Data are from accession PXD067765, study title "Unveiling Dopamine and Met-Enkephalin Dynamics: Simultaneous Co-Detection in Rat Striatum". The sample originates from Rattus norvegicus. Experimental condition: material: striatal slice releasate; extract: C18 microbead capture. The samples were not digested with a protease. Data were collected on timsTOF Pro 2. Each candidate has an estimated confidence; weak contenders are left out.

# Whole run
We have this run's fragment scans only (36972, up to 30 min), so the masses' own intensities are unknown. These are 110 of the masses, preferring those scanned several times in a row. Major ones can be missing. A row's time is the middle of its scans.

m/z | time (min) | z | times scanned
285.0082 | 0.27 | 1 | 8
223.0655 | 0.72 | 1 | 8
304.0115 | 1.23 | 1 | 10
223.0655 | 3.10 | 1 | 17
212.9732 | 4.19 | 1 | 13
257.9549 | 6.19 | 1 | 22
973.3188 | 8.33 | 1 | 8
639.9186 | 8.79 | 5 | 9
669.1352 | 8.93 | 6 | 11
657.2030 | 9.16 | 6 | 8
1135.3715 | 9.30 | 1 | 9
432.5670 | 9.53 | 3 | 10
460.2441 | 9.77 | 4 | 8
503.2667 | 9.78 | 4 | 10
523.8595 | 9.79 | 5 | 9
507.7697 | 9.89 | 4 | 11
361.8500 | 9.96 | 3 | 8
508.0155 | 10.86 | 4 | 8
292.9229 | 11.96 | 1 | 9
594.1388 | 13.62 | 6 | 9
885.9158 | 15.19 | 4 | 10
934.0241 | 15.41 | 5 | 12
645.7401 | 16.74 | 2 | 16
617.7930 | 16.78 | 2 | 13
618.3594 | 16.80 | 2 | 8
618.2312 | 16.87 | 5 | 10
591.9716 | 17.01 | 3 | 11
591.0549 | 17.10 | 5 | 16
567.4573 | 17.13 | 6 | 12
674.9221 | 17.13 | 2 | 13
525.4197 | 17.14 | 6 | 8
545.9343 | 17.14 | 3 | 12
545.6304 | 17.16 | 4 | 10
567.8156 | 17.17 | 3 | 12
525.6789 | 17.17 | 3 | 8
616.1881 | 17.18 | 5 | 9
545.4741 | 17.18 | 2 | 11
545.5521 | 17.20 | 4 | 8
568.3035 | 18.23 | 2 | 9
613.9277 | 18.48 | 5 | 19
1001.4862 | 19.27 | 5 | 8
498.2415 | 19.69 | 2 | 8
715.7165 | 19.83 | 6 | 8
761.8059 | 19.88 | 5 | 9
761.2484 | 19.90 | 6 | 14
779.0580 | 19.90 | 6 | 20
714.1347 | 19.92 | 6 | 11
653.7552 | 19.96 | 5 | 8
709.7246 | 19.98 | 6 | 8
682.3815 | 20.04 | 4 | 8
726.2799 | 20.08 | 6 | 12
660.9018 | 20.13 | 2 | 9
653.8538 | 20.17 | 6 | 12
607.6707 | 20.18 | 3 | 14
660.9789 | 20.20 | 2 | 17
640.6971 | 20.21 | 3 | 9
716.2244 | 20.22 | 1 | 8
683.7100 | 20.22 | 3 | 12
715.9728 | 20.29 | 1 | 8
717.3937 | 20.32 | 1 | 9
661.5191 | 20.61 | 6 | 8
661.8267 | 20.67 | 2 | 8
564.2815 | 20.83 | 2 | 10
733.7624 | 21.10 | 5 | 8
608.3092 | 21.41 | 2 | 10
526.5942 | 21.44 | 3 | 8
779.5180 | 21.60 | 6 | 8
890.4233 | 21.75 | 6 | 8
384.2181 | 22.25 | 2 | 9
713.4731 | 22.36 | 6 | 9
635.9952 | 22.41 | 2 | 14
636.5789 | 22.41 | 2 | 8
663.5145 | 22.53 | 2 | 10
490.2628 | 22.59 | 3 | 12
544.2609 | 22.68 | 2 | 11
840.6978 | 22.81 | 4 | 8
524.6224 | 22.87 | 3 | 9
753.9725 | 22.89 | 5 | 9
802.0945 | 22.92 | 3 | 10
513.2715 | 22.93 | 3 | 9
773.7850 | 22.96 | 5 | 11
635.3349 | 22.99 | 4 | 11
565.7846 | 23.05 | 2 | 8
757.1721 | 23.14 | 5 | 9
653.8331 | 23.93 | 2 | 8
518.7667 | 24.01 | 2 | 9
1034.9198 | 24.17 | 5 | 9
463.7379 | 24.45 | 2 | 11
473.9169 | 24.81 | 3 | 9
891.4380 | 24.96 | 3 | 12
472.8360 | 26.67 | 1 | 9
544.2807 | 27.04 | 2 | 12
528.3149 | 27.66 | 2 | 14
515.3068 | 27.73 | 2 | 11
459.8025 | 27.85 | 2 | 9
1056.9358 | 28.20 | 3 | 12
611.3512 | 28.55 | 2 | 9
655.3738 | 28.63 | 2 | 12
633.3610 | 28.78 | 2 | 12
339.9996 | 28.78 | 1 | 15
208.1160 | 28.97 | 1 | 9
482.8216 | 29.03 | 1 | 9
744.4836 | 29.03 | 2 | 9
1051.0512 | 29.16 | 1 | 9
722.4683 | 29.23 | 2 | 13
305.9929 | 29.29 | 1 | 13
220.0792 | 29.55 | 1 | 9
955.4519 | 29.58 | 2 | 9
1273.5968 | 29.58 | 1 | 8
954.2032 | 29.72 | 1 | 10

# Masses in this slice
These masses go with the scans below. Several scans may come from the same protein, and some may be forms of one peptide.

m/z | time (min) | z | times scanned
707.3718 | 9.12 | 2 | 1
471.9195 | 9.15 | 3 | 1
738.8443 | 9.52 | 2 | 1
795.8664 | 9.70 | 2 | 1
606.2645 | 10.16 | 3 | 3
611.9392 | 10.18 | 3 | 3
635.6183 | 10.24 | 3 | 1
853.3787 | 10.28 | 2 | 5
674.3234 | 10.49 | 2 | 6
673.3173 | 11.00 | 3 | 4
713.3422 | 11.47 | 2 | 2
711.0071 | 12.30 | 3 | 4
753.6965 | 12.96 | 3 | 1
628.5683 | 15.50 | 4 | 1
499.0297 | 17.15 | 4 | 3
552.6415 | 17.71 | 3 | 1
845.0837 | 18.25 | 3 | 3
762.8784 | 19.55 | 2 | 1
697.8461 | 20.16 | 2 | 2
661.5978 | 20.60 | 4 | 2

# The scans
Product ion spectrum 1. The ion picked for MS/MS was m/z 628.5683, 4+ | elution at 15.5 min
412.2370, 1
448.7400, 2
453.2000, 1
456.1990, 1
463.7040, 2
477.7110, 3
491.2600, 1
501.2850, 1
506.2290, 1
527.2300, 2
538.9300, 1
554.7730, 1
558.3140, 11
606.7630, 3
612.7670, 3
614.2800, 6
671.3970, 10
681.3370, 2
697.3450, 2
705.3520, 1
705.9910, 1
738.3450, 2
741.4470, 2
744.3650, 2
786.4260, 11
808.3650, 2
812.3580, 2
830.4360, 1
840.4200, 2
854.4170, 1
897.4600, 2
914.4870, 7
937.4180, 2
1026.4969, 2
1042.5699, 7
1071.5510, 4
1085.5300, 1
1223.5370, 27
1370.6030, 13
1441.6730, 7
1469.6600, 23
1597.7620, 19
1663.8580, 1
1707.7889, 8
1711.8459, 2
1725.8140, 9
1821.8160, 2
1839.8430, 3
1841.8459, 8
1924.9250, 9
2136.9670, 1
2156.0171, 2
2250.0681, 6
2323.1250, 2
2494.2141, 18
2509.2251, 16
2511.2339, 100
Peak identities: precursor 2511.2339; b11 1223.5370; b13 1469.6600; b14 1597.7620; b12 1370.6030; y6 558.3140; y8 786.4260; y7 671.3970; b15 1725.8140; b15-H2O 1707.7889; a13 1441.6730; y9 914.4870; y10 1042.5699; b16 3+ 614.2800; b21-H2O 2250.0681; b8 2+ 477.7110; y9-NH3 897.4600; b6 697.3450; y9-H2O 2+ 448.7400; b7-NH3 808.3650; b8-NH3 937.4180; b10 2+ 554.7730; y5 501.2850; b15-H2O 2+ 854.4170
Best candidate: [Gln->pyro-Glu]-QGESRRQEPGDFVKQDIGGLSPK
ID confidence: very high, 99%
Protein: Gamma-aminobutyric acid receptor subunit alpha-3 (Gabra3, P20236)

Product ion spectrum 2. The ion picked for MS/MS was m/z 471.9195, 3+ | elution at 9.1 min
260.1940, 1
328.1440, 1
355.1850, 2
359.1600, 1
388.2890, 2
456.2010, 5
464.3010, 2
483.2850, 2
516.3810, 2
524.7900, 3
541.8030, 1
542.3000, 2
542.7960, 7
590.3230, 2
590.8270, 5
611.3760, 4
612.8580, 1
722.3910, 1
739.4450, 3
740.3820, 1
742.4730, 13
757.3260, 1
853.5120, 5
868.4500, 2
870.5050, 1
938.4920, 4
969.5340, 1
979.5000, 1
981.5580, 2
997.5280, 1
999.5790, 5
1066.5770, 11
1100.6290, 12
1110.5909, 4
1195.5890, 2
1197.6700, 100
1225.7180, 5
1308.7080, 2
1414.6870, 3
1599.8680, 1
Peak identities: y10 1197.6700; y6 742.4730; y9 1100.6290; y10-NH3 2+ 590.8270; y8 999.5790; int. PTEQ 456.2010; y7-NH3 853.5120; int. PEKKK 611.3760; y4 516.3810; y11-H2O 1308.7080; y9-NH3 2+ 542.3000; int. PEKK 483.2850; y8-H2O 981.5580; y3 388.2890; y2 260.1940; y9-H2O 2+ 541.8030; int. EPT 328.1440
Best candidate: SEPTEQPEKKKI
ID confidence: very high, 99%
Protein: Atlastin-1 (Atl1, Q6PST4)

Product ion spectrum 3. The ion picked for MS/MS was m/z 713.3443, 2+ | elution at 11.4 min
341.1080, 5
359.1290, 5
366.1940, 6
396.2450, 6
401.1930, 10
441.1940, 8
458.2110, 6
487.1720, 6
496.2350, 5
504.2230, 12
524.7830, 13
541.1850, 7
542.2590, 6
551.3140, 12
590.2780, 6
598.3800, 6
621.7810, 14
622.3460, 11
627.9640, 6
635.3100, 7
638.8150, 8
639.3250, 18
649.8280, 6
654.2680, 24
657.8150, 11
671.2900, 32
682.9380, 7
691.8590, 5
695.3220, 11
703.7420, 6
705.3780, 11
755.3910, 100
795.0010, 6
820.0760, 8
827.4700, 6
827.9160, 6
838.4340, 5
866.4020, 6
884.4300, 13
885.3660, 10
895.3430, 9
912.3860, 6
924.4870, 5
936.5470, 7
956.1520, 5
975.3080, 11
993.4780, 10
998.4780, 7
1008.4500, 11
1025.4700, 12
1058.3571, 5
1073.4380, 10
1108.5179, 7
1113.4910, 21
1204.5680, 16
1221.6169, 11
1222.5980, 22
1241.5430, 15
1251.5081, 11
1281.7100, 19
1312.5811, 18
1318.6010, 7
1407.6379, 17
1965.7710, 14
Peak identities: y7 755.3910; b6 671.2900; b6-NH3 654.2680; y10 1113.4910; y12 1312.5811; b11-NH3 1204.5680; y11 1241.5430; y8 884.4300; int. PEKPV 551.3140; b9-H2O 2+ 504.2230; b9 1025.4700; b9-NH3 1008.4500; int. PEKPVA 622.3460; b11 1221.6169; y4 401.1930; y9 998.4780; b5 542.2590; int. QDNE 487.1720; y8-H2O 866.4020
Best candidate: IAQDNEPEKPVAD
ID confidence: very high, 99%
Protein: Excitatory amino acid transporter 1 (Slc1a3, P24942)

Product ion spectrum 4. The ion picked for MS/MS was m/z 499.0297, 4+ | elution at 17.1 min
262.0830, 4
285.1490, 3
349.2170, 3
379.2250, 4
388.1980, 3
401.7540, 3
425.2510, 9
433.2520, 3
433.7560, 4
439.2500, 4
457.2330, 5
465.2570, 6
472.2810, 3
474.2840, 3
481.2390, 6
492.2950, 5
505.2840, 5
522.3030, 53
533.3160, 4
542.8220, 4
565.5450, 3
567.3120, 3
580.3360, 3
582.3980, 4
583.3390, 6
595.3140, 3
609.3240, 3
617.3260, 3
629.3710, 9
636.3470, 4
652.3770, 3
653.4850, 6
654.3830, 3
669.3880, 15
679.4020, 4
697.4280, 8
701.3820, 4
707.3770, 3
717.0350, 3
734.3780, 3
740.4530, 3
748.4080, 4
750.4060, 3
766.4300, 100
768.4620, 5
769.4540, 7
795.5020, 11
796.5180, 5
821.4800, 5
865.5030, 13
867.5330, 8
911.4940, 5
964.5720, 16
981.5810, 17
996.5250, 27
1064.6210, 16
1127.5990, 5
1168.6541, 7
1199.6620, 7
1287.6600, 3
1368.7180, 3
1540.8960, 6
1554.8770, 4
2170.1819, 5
Peak identities: y6 766.4300; y4 522.3030; b9 981.5810; b9-NH3 964.5720; b10-CH4SO 1064.6210; y5 669.3880; y7 865.5030; y3 425.2510; b8 867.5330; b6 697.4280; y13 2+ 769.4540; b7 768.4620; y4-NH3 505.2840; int. NM[Oxidation] 262.0830; b6-H2O 679.4020; b6 2+ 349.2170; y7 2+ 433.2520; int. AVN 285.1490; b5-NH3 567.3120
Best candidate: ADLRKLAVNM[Oxidation]VPFPRLH
ID confidence: very high, 99%
Protein: Tubulin beta-5 chain (Tubb5, P69897) (or a close relative)

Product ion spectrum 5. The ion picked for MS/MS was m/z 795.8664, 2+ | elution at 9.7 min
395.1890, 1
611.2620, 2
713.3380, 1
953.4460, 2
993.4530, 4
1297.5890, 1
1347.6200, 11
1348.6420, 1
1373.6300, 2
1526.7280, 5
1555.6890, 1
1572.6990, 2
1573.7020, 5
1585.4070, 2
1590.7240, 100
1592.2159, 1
Peak identities: precursor 1590.7240; y12 1347.6200; y9 993.4530; y5 611.2620; y12 isotope 1348.6420; b13 2+ 713.3380; b12 1297.5890; y3 395.1890
Best candidate: NEPEKPVADSETKM[Oxidation]
ID confidence: high, 90%
Protein: Excitatory amino acid transporter 1 (Slc1a3, P24942)

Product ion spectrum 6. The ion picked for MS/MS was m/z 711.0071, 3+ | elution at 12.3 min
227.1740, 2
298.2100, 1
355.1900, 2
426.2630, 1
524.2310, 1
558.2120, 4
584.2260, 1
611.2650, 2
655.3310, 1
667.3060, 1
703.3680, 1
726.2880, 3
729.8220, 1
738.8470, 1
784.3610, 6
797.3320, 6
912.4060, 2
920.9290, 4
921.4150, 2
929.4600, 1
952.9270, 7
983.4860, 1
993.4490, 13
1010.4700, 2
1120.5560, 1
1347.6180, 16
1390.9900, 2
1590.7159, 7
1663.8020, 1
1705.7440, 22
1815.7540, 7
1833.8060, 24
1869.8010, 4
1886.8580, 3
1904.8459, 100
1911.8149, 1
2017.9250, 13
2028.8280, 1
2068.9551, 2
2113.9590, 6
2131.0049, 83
Against scan 5, the neutral mass is about 540.28 Da heavier. Shared peaks include scan 5's y5, y9 and y12. Moved by the same mass, divided by the ion's charge: that scan's b13 2+ to 983.4860 (b18 2+ here).
Peak identities: y17 1904.8459; precursor 2131.0049; y16 1833.8060; y15 1705.7440; y12 1347.6180; y9 993.4490; y18 2017.9250; y17 2+ 952.9270; y16-H2O 1815.7540; y14 1590.7159; b7 784.3610; y7 797.3320; y17-CH4SO 2+ 920.9290; y17-H2O 1886.8580; y6 726.2880; y5 611.2650; int. PEK 355.1900; b2 227.1740; y17-CH4SO 2+ isotope 921.4150; b9 1010.4700; y4 524.2310; y13 2+ 738.8470; b4 426.2630; b6 655.3310; b10-H2O 1120.5560; y9-CH4SO 929.4600; b13 2+ 703.3680; y13-H2O 2+ 729.8220; b3 298.2100; b18 2+ 983.4860
Best candidate: LIAQDNEPEKPVADSETKM[Oxidation]
ID confidence: very high, 99%
Protein: Excitatory amino acid transporter 1 (Slc1a3, P24942)

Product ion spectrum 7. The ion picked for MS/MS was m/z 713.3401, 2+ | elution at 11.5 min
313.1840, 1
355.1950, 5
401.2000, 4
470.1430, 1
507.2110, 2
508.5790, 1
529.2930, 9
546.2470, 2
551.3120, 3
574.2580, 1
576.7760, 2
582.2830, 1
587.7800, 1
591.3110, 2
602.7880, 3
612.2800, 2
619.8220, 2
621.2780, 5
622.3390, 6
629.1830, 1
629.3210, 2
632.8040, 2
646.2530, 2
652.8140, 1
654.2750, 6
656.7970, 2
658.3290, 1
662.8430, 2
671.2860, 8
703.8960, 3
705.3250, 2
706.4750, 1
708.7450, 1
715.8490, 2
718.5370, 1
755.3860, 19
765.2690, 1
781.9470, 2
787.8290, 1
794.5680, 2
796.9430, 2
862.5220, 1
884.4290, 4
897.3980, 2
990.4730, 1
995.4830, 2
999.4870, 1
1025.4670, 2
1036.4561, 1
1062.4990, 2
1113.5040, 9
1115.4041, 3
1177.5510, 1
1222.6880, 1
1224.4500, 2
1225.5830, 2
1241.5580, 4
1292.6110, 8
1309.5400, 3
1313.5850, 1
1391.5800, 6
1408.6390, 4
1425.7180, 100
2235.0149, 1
The same precursor as scan 3 and at about the same time. The peaks in common include that scan's b6, b9, y4, y7, y8, y10 and y11.
Peak identities: y7 755.3860; y5 529.2930; y10 1113.5040; b12 1292.6110; b6 671.2860; b6-NH3 654.2750; int. PEK 355.1950; y11 2+ 621.2780; y4 401.2000; y11 1241.5580; y8 884.4290; int. PEKPV 551.3120; b11-NH3 2+ 602.7880; y12 2+ 656.7970; y11-H2O 2+ 612.2800; b9 1025.4670; b8 897.3980; y6 658.3290; b3 313.1840
Best candidate: IAQDNEPEKPVAD
ID confidence: very high, 99%
Protein: Excitatory amino acid transporter 1 (Slc1a3, P24942)

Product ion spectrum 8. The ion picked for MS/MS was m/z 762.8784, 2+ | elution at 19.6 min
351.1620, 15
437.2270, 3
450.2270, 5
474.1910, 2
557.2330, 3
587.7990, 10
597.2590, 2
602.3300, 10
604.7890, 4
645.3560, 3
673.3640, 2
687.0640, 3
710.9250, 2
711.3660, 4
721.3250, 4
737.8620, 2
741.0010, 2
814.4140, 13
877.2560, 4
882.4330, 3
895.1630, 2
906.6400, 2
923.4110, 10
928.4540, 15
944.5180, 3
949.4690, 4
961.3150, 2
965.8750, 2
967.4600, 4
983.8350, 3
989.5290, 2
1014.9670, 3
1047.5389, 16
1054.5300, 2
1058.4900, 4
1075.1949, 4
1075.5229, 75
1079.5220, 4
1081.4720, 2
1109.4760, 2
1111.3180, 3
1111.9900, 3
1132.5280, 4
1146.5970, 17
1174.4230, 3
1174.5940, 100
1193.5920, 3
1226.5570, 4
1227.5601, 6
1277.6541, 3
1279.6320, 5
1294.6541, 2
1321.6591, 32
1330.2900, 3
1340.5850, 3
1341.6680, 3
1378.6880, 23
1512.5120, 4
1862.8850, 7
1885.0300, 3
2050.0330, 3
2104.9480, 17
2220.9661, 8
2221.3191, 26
Peak identities: b10 1174.5940; b9 1075.5229; b11 1321.6591; b12 1378.6880; a10 1146.5970; a9 1047.5389; y3 351.1620; b8 928.4540; b7 814.4140; b10 2+ 587.7990; b5 602.3300; y8 923.4110; y10 isotope 1227.5601; y4 450.2270; b9-NH3 1058.4900; y9 1079.5220; y10 1226.5570; y10-H2O 2+ 604.7890; int. PDNF 474.1910
Best candidate: GQIFRPDNFVFGQ
ID confidence: very high, 99%
Protein: Tubulin beta-5 chain (Tubb5, P69897) (or a close relative)

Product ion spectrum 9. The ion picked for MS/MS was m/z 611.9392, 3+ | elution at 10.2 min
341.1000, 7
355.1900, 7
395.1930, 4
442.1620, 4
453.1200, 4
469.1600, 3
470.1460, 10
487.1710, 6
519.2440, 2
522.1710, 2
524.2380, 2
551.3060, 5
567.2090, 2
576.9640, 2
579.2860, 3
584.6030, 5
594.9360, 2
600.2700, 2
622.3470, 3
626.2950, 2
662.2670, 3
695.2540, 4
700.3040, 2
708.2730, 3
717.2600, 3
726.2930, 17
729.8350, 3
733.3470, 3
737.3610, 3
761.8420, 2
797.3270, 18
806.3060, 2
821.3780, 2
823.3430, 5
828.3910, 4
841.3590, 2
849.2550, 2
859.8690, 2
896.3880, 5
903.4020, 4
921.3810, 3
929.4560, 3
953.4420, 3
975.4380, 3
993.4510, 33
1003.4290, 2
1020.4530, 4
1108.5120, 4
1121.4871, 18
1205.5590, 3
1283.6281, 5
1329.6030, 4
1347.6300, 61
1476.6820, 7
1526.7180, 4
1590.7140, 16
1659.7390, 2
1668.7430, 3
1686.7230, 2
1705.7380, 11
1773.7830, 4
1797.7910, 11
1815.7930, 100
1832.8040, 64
Relative to scan 5, the neutral mass is about 243.08 Da heavier. Shared peaks include that scan's y3, y9 and y12.
Peak identities: y12 1347.6300; y9 993.4510; y7 797.3270; y6 726.2930; y14 1590.7140; y15 1705.7380; b4-NH3 470.1460; y13 1476.6820; b3-NH3 341.1000; int. PEK 355.1900; b4 487.1710; y12-CH4SO 1283.6281; b7-H2O 823.3430; y8 896.3880; int. PEKPV 551.3060; y3 395.1930; b6-H2O 695.2540; b9-NH3 1020.4530; y14-CH4SO 1526.7180; y12-H2O 1329.6030; b10 1108.5120; b8-NH3 921.3810; b4-H2O 469.1600; y9-H2O 975.4380; y13-H2O 2+ 729.8350; y9-CH4SO 929.4560; y6-H2O 708.2730; int. PEKPVA 622.3470; b15 1668.7430; b14-H2O 2+ 761.8420; y4 524.2380; b7 841.3590; b9 2+ 519.2440; b5-NH3 567.2090
Best candidate: QDNEPEKPVADSETKM[Oxidation]
ID confidence: very high, 99%
Protein: Excitatory amino acid transporter 1 (Slc1a3, P24942)

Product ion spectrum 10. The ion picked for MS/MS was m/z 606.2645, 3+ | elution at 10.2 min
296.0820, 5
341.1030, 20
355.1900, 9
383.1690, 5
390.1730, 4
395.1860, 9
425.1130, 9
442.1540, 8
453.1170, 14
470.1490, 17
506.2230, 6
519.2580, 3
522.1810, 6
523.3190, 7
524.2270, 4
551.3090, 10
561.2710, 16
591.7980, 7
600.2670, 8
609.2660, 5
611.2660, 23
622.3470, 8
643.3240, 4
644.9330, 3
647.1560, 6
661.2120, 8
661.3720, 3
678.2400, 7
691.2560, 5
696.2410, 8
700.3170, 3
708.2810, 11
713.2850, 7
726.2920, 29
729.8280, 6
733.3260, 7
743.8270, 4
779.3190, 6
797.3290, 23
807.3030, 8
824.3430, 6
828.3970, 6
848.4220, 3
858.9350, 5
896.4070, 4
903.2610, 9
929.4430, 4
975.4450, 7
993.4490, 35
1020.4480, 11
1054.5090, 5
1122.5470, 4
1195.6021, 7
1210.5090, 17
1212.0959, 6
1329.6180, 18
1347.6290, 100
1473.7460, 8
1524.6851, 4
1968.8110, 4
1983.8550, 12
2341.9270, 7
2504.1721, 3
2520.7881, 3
Relative to scan 9, the neutral mass is about 17.02 Da lighter. Recurring here: scan 9's y3, y4, y6, y7, y8, y9 and y12. Moved by the same mass: that scan's b4 to 470.1490, b7 to 824.3430.
Peak identities: y12 1347.6290; y9 993.4490; y6 726.2920; y5 611.2660; y7 797.3290; b3 341.1030; y12-H2O 1329.6180; b4 470.1490; y10 2+ 561.2710; b4-NH3 453.1170; y6-H2O 708.2810; b9 1020.4480; int. PEKPV 551.3090; y3 395.1860; int. PEK 355.1900; b7-NH3 807.3030; a4 442.1540; int. PEKPVA 622.3470; b6 696.2410; precursor-H2O 3+ 600.2670; y9-H2O 975.4450; b6-H2O 678.2400; y7-CH4SO 733.3260; y7-H2O 779.3190; b7 824.3430; y13-H2O 2+ 729.8280; y4-H2O 506.2230; y9-CH4SO 929.4430; y4 524.2270; y8 896.4070; y7-H2O 2+ 390.1730
Best candidate: [Gln->pyro-Glu]-QDNEPEKPVADSETKM[Oxidation]
ID confidence: very high, 99%
Protein: Excitatory amino acid transporter 1 (Slc1a3, P24942)

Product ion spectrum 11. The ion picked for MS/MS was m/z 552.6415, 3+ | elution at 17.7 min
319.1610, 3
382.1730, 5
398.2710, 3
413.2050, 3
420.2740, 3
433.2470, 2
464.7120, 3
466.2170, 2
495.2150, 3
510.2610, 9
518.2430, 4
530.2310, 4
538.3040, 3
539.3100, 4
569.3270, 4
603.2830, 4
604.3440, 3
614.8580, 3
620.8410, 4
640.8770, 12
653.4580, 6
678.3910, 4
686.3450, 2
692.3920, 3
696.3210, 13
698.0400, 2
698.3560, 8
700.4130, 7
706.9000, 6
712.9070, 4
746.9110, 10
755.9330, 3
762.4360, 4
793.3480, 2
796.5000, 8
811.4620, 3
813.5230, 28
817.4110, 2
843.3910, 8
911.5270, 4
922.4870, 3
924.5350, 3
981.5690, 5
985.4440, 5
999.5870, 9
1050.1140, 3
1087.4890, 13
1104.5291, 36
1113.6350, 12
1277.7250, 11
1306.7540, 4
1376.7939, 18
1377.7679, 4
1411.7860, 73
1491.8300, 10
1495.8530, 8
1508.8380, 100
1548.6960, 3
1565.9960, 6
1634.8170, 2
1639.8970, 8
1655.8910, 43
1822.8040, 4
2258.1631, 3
Peak identities: y14 1508.8380; y13 1411.7860; precursor 1655.8910; y7 813.5230; y10 1113.6350; y14-NH3 1491.8300; y9 999.5870; int. PGQLN 510.2610; b8 843.3910; y7-NH3 796.5000; y9-H2O 981.5690; b13 2+ 712.9070; b14 2+ 762.4360; b11 2+ 620.8410; y8-NH3 911.5270; int. GQLN 413.2050
Best candidate: FPGQLNADLRKLAVN
ID confidence: very high, 99%
Protein: Tubulin beta-5 chain (Tubb5, P69897) (or a close relative)

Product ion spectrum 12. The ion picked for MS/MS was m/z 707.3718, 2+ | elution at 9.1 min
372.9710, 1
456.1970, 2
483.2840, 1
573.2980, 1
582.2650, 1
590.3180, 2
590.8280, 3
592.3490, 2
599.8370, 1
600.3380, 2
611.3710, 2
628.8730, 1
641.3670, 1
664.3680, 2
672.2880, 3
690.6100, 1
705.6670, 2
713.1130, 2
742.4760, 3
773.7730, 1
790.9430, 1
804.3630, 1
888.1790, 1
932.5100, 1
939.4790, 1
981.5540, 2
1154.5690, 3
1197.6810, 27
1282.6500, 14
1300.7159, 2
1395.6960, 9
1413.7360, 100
Peak identities: y10 1197.6810; b11 1282.6500; y6 742.4760; y10-NH3 2+ 590.8280; b6 672.2880; b10 1154.5690; y8-H2O 981.5540; y10-H2O 2+ 590.3180; int. PEKK 483.2840
Best candidate: SEPTEQPEKKKI
ID confidence: high, 90%
Protein: Atlastin-1 (Atl1, Q6PST4)

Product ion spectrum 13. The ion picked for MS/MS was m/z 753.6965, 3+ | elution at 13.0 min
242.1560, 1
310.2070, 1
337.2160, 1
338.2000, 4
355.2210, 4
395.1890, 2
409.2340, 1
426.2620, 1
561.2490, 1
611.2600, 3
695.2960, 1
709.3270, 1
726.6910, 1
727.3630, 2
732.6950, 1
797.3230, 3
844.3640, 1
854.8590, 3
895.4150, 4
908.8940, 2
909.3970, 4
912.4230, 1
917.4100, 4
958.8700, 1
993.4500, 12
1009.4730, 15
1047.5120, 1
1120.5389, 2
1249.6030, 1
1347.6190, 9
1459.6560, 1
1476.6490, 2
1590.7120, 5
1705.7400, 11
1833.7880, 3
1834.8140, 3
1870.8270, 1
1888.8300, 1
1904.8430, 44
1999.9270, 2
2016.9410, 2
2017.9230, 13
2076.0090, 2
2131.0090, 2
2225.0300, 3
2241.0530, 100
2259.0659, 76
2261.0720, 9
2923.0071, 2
Against scan 6, this peptide measures about 128.07 Da heavier. Shared peaks include that scan's y7, y9, y12, y14, y15, y16, y17 and y18. Shifted by that mass, divided by the ion's charge: scan 6's b7 to 912.4230 (b8 here), b18 2+ to 1047.5120 (b19 2+ here).
Peak identities: precursor 2259.0659; y17 1904.8430; b9 1009.4730; y18 2017.9230; y9 993.4500; y15 1705.7400; y12 1347.6190; y14 1590.7120; b3-NH3 338.2000; b8-NH3 895.4150; b3 355.2210; y16 2+ 917.4100; y5 611.2600; y7 797.3230; y16 1833.7880; y16 isotope 1834.8140; y13 1476.6490; y19 2131.0090; y3 395.1890; b19-H2O 2076.0090; y18-H2O 1999.9270; y16-NH3 2+ 908.8940; b10-H2O 1120.5389; b11-NH3 1249.6030; b4 426.2620; b19 2+ 1047.5120; y13-NH3 1459.6560; y10 2+ 561.2490; y15-H2O 2+ 844.3640; b4-NH3 409.2340; b3-H2O 337.2160; b2 242.1560; b8 912.4230
Best candidate: QLIAQDNEPEKPVADSETKM[Oxidation]
ID confidence: very high, 99%
Protein: Excitatory amino acid transporter 1 (Slc1a3, P24942)

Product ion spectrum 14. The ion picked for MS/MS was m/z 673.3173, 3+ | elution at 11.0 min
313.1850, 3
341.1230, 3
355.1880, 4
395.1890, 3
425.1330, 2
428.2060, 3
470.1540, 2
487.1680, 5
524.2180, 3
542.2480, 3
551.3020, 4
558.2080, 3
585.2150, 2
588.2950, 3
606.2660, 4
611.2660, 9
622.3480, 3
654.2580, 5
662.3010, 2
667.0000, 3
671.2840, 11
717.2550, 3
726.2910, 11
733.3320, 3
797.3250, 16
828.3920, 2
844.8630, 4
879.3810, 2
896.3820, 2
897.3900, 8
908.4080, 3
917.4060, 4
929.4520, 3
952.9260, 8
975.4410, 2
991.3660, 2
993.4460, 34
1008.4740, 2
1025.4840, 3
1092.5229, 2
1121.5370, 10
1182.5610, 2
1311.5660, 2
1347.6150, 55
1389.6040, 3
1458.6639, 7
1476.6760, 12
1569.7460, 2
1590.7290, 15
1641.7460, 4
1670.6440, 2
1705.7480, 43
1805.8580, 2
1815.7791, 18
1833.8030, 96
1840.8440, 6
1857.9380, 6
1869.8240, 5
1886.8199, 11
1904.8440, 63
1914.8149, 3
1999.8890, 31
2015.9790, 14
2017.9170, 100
Against scan 6, this peptide measures about 113.07 Da lighter. Recurring here: scan 6's y7, y9, y12, y14, y15, y16, y17 and y17 2+. Shifted by that mass: that scan's b4 to 313.1850 (b3 here), b6 to 542.2480 (b5 here), b7 to 671.2840 (b6 here), b9 to 897.3900 (b8 here).
Peak identities: precursor 2017.9170; y16 1833.8030; y17 1904.8440; y12 1347.6150; y15 1705.7480; y9 993.4460; y16-H2O 1815.7791; y7 797.3250; y14 1590.7290; y13 1476.6760; b6 671.2840; y17-H2O 1886.8199; y6 726.2910; y10 1121.5370; y5 611.2660; y17 2+ 952.9260; b8 897.3900; y13-H2O 1458.6639; y17-CH4SO 1840.8440; int. QDNE 487.1680; b6-NH3 654.2580; y15-NH3 2+ 844.8630; y16 2+ 917.4060; y15-CH4SO 1641.7460; y3 395.1890; b4 428.2060; b9 1025.4840; int. PEKPVA 622.3480; y16-H2O 2+ 908.4080; y7-CH4SO 733.3320; b5 542.2480; y9-CH4SO 929.4520; b3 313.1850; y6-CH4SO 662.3010; b8-H2O 879.3810; b9-NH3 1008.4740; y9-H2O 975.4410; y8 896.3820
Best candidate: IAQDNEPEKPVADSETKM[Oxidation]
ID confidence: very high, 99%
Protein: Excitatory amino acid transporter 1 (Slc1a3, P24942)

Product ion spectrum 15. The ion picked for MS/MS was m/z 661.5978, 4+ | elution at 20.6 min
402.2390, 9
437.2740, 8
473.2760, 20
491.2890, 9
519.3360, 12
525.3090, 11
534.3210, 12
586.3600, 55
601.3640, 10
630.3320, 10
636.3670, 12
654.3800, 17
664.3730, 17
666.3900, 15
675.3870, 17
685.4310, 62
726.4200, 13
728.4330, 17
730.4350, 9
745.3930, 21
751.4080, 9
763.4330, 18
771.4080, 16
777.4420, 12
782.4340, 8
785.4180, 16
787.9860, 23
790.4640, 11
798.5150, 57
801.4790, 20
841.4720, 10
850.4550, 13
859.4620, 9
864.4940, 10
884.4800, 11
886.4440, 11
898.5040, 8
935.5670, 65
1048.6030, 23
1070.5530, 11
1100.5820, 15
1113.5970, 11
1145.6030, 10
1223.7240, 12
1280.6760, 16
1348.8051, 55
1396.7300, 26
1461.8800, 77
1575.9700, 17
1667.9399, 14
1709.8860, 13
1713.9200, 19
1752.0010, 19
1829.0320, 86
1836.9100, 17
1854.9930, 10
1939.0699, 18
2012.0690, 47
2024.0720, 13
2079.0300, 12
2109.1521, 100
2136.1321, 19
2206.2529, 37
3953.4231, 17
Peak identities: -
Best candidate: not identified

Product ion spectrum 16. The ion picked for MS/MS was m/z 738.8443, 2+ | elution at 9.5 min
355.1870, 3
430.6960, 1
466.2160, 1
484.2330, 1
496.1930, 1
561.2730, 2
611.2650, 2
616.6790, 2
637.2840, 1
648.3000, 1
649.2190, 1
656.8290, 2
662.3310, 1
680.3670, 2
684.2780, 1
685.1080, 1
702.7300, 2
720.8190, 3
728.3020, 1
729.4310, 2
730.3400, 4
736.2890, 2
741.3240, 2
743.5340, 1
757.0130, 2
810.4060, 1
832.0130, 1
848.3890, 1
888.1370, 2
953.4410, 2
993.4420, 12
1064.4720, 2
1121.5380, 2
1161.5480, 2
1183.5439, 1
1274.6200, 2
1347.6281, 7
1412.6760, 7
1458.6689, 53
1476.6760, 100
Against scan 5, this peptide measures about 114.04 Da lighter. The peaks in common include that scan's y5, y9 and y12. Moved by the same mass: that scan's b12 to 1183.5439 (b11 here).
Peak identities: precursor 1476.6760; y9 993.4420; y12 1347.6281; y10 2+ 561.2730; y10 1121.5380; b9 953.4410; y5 611.2650; b10-H2O 1064.4720; b4-H2O 466.2160; b4 484.2330; b11 1183.5439
Best candidate: EPEKPVADSETKM[Oxidation]
ID confidence: very high, 99%
Protein: Excitatory amino acid transporter 1 (Slc1a3, P24942)

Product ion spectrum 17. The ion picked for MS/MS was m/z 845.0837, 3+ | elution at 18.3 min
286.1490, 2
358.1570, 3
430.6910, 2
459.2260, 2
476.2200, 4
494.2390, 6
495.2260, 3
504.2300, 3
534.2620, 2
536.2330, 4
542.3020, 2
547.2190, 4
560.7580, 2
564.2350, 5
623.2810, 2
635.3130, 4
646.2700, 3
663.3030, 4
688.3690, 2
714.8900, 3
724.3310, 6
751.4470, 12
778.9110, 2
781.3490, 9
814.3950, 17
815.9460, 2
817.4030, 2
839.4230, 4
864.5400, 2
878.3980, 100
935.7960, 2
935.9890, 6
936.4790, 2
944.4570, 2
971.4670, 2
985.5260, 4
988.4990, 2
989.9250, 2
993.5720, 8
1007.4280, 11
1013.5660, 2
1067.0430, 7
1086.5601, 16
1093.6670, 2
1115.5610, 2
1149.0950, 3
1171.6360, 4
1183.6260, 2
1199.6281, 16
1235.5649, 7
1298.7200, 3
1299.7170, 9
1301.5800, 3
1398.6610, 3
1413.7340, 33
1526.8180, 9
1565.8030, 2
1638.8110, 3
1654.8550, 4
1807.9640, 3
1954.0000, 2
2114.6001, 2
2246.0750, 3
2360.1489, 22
Peak identities: y8 878.3980; b14 1413.7340; y8-CH4SO 814.3950; b11 1086.5601; b12 1199.6281; y9 1007.4280; y7 781.3490; b15 1526.8180; y19 2+ 1067.0430; y11 1235.5649; b10 2+ 494.2390; y17 2+ 935.9890; y6 724.3310; b6 564.2350; precursor-NH3 3+ 839.4230; a7 635.3130; y18 2+ 985.5260; b6-NH3 547.2190; b7 663.3030; a12 1171.6360; b16-NH3 1638.8110; b13 1298.7200; y9-H2O 2+ 495.2260; b7-NH3 646.2700; int. DLE 358.1570; y9 2+ 504.2300; y5 623.2810; y8-H2O 2+ 430.6910; y20-NH3 2+ 1115.5610; y17 2+ isotope 936.4790; y10 2+ 560.7580; y4-NH3 459.2260
Best candidate: ATGGNYVPRAVLVDLEPGTM[Oxidation]DSVR
ID confidence: very high, 99%
Protein: a variant or close relative of Tubulin beta-5 chain (Tubb5, P69897)

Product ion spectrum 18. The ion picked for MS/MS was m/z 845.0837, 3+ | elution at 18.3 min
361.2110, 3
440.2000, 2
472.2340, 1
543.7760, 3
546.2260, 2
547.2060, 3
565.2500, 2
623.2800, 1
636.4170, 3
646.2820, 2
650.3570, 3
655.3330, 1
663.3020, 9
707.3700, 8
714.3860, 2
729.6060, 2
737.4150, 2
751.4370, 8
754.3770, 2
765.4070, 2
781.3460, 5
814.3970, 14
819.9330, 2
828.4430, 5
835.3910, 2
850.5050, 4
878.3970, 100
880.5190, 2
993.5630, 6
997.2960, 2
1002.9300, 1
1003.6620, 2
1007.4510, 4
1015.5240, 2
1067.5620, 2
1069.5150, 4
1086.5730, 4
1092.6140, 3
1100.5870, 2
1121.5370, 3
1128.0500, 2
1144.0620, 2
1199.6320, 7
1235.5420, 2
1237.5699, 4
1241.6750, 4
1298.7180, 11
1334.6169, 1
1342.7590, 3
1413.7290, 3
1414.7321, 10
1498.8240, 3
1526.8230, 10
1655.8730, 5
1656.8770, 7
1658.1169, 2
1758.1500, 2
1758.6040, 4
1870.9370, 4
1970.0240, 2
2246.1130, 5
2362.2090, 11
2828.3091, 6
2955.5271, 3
The same precursor as scan 17 and at about the same time. The peaks in common include that scan's b13, b14, b15, y5, y7, y8, y9 and y11.
Peak identities: y8 878.3970; y8-CH4SO 814.3970; b13 1298.7180; b15 1526.8230; b7 663.3020; b14 2+ 707.3700; b16 isotope 1656.8770; b12 1199.6320; b16 2+ 828.4430; b16 1655.8730; y7 781.3460; y17 1870.9370; b11 1086.5730; y9 1007.4510; b11-NH3 1069.5150; int. PRAVLV 636.4170; a15 1498.8240; b22-H2O 2+ 1121.5370; b6-NH3 547.2060; b14 1413.7290; b11 2+ 543.7760; y3 361.2110; y18 1970.0240; b7-NH3 646.2820; y11 1235.5420; b16-NH3 2+ 819.9330; y21-NH3 2+ 1144.0620; b6-H2O 546.2260; y5 623.2800; y12 1334.6169
Best candidate: ATGGNYVPRAVLVDLEPGTM[Oxidation]DSVR
ID confidence: high, 90%
Protein: a variant or close relative of Tubulin beta-5 chain (Tubb5, P69897)

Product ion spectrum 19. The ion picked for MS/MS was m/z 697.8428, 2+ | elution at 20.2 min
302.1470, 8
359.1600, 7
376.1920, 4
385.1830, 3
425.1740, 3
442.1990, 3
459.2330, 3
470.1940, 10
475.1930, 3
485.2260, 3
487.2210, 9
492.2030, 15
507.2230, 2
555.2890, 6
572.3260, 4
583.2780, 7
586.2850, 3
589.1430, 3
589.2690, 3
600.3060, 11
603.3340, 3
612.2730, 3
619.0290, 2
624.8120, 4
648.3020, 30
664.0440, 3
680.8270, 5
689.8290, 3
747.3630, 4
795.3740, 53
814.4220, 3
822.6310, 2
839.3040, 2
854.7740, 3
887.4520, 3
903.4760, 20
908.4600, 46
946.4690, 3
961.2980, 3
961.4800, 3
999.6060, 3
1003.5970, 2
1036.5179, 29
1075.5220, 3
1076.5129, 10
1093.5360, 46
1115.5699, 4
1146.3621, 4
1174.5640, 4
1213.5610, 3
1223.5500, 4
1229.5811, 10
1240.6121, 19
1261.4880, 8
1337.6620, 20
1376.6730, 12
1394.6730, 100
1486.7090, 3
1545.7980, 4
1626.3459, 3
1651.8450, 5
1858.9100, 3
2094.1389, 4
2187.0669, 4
Peak identities: precursor 1394.6730; y6 795.3740; y9 1093.5360; y7 908.4600; y5 648.3020; y8 1036.5179; b8 903.4760; y11 1337.6620; y10 1240.6121; y4 492.2030; b6 600.3060; b5-NH3 470.1940; y9-NH3 1076.5129; b11 1229.5811; b5 487.2210; b3 302.1470; b4 359.1600; b6-NH3 583.2780; b10 1115.5699; y10-NH3 1223.5500; b7 747.3630; a5 459.2330; y4-NH3 475.1930; y10-NH3 2+ 612.2730; y9-H2O 1075.5220
Best candidate: GPFGQIFRPDNF
ID confidence: low, 50%
Lower-ranked matches: GPFGQLFRPDNF [low, 50%]
Leucine and isoleucine cannot be told apart here.
Protein: Tubulin beta-5 chain (Tubb5, P69897) (or a close relative)

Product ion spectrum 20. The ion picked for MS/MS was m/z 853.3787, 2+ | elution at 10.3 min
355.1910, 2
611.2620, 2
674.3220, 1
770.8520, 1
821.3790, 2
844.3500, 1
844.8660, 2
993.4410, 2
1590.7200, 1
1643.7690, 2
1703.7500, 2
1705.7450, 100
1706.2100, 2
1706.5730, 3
Against scan 5, the neutral mass is about 115.02 Da heavier. Recurring here: that scan's y5 and y9. Shifted by that mass, divided by the ion's charge: scan 5's b13 2+ to 770.8520 (b14 2+ here).
Peak identities: precursor 1705.7450; precursor-CH4SO 2+ 821.3790; precursor-NH3 2+ 844.8660; y5 611.2620; y9 993.4410; y12 2+ 674.3220; b14 2+ 770.8520; y14 1590.7200
Best candidate: DNEPEKPVADSETKM[Oxidation]
ID confidence: high, 90%
Protein: Excitatory amino acid transporter 1 (Slc1a3, P24942)

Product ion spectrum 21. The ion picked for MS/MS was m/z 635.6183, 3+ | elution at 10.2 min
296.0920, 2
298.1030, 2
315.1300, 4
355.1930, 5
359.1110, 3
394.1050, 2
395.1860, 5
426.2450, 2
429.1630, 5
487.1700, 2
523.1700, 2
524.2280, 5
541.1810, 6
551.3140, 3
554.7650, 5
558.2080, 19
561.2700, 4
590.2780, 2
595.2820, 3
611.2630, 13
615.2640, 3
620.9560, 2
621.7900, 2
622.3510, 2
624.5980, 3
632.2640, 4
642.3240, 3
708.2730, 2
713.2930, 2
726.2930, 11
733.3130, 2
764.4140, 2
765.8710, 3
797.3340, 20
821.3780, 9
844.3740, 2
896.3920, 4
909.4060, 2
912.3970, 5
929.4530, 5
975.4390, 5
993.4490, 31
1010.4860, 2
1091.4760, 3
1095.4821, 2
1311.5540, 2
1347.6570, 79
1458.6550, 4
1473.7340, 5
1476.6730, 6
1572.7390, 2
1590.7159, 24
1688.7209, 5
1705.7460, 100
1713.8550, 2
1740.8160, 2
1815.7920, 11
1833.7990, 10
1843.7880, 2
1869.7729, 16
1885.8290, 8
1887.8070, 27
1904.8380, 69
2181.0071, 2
Relative to scan 9, this peptide measures about 71.04 Da heavier. Shared peaks include that scan's y6, y7, y8, y9, y12, y13, y14 and y15. Moved by the same mass, divided by the ion's charge: scan 9's b4 to 558.2080 (b5 here), b7 to 912.3970 (b8 here), b9 2+ to 554.7650 (b10 2+ here).
Peak identities: y15 1705.7460; y12 1347.6570; precursor 1904.8380; y9 993.4490; y14 1590.7159; y7 797.3340; b5 558.2080; y5 611.2630; y6 726.2930; y16-H2O 1815.7920; y16 1833.7990; y13 1476.6730; b5-NH3 541.1810; y9-H2O 975.4390; y3 395.1860; y15-NH3 1688.7209; int. PEK 355.1930; b4 429.1630; b8 912.3970; y4 524.2280; b10 2+ 554.7650; y9-CH4SO 929.4530; y8 896.3920; y13-H2O 1458.6550; b3 315.1300; y10 2+ 561.2700; b10-NH3 1091.4760; int. DNE 359.1110; int. PEKPV 551.3140; int. QDNE 487.1700; int. PEKPVA 622.3510; b11 2+ 590.2780; y15-H2O 2+ 844.3740; y14-H2O 1572.7390; b3-NH3 298.1030; y6-H2O 708.2730
Best candidate: AQDNEPEKPVADSETKM[Oxidation]
ID confidence: very high, 99%
Protein: Excitatory amino acid transporter 1 (Slc1a3, P24942)

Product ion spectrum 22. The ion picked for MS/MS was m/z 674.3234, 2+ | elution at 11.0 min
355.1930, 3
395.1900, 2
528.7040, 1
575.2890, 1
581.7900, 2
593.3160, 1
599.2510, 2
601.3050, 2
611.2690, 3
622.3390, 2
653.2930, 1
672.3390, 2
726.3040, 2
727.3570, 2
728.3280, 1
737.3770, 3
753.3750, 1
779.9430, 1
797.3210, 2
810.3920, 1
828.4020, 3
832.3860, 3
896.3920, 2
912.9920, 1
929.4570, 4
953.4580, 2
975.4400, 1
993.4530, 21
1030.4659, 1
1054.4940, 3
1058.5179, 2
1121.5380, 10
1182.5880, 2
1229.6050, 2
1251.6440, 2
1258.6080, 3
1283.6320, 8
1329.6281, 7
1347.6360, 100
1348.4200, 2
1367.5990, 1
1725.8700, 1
Against scan 16, the neutral mass is about 129.04 Da lighter. The peaks in common include scan 16's y5, y9 and y10. Moved by the same mass: that scan's b4 to 355.1930 (b3 here), b11 to 1054.4940 (b10 here).
Peak identities: precursor 1347.6360; y9 993.4530; y10 1121.5380; y9-CH4SO 929.4570; b3 355.1930; y5 611.2690; y8-CH4SO 832.3860; b10 1054.4940; b7 737.3770; y7 797.3210; b6 622.3390; b11 1182.5880; y8 896.3920; b9 953.4580; y3 395.1900; y6 726.3040; y9-H2O 975.4400
Best candidate: PEKPVADSETKM[Oxidation]
ID confidence: very high, 99%
Protein: Excitatory amino acid transporter 1 (Slc1a3, P24942)

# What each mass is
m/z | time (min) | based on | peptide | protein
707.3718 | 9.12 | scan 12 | SEPTEQPEKKKI | Atl1
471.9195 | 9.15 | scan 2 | SEPTEQPEKKKI | Atl1
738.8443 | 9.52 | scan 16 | EPEKPVADSETKM[Oxidation] | Slc1a3
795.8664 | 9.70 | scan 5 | NEPEKPVADSETKM[Oxidation] | Slc1a3
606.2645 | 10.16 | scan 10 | [Gln->pyro-Glu]-QDNEPEKPVADSETKM[Oxidation] | Slc1a3
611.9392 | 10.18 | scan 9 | QDNEPEKPVADSETKM[Oxidation] | Slc1a3
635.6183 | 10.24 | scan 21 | AQDNEPEKPVADSETKM[Oxidation] | Slc1a3
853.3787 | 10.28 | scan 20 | DNEPEKPVADSETKM[Oxidation] | Slc1a3
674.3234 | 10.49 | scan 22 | PEKPVADSETKM[Oxidation] | Slc1a3
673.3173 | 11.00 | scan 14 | IAQDNEPEKPVADSETKM[Oxidation] | Slc1a3
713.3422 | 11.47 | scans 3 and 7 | IAQDNEPEKPVAD | Slc1a3
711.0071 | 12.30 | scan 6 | LIAQDNEPEKPVADSETKM[Oxidation] | Slc1a3
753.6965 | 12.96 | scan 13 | QLIAQDNEPEKPVADSETKM[Oxidation] | Slc1a3
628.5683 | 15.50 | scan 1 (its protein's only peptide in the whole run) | [Gln->pyro-Glu]-QGESRRQEPGDFVKQDIGGLSPK | Gabra3 (rests on one peptide)
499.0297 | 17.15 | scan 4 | ADLRKLAVNM[Oxidation]VPFPRLH | Tubb5 (or a close relative)
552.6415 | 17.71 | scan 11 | FPGQLNADLRKLAVN | Tubb5 (or a close relative)
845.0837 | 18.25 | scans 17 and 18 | ATGGNYVPRAVLVDLEPGTM[Oxidation]DSVR | a variant or close relative of Tubb5
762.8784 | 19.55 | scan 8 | GQIFRPDNFVFGQ | Tubb5 (or a close relative)
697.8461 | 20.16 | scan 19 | GPFGQIFRPDNF (I or L uncertain) | Tubb5 (or a close relative)
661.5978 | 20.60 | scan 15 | unknown | -

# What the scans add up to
- Scans 3, 5, 6, 7, 9, 10, 13, 14, 16, 20, 21 and 22: 10 peptides of Excitatory amino acid transporter 1 (Slc1a3, P24942). These scans cover residues 524-543 of its 543 residues.
- Scans 4, 8, 11, 17, 18 and 19: 5 peptides of Tubulin beta-5 chain (Tubb5, P69897) or of its close relatives.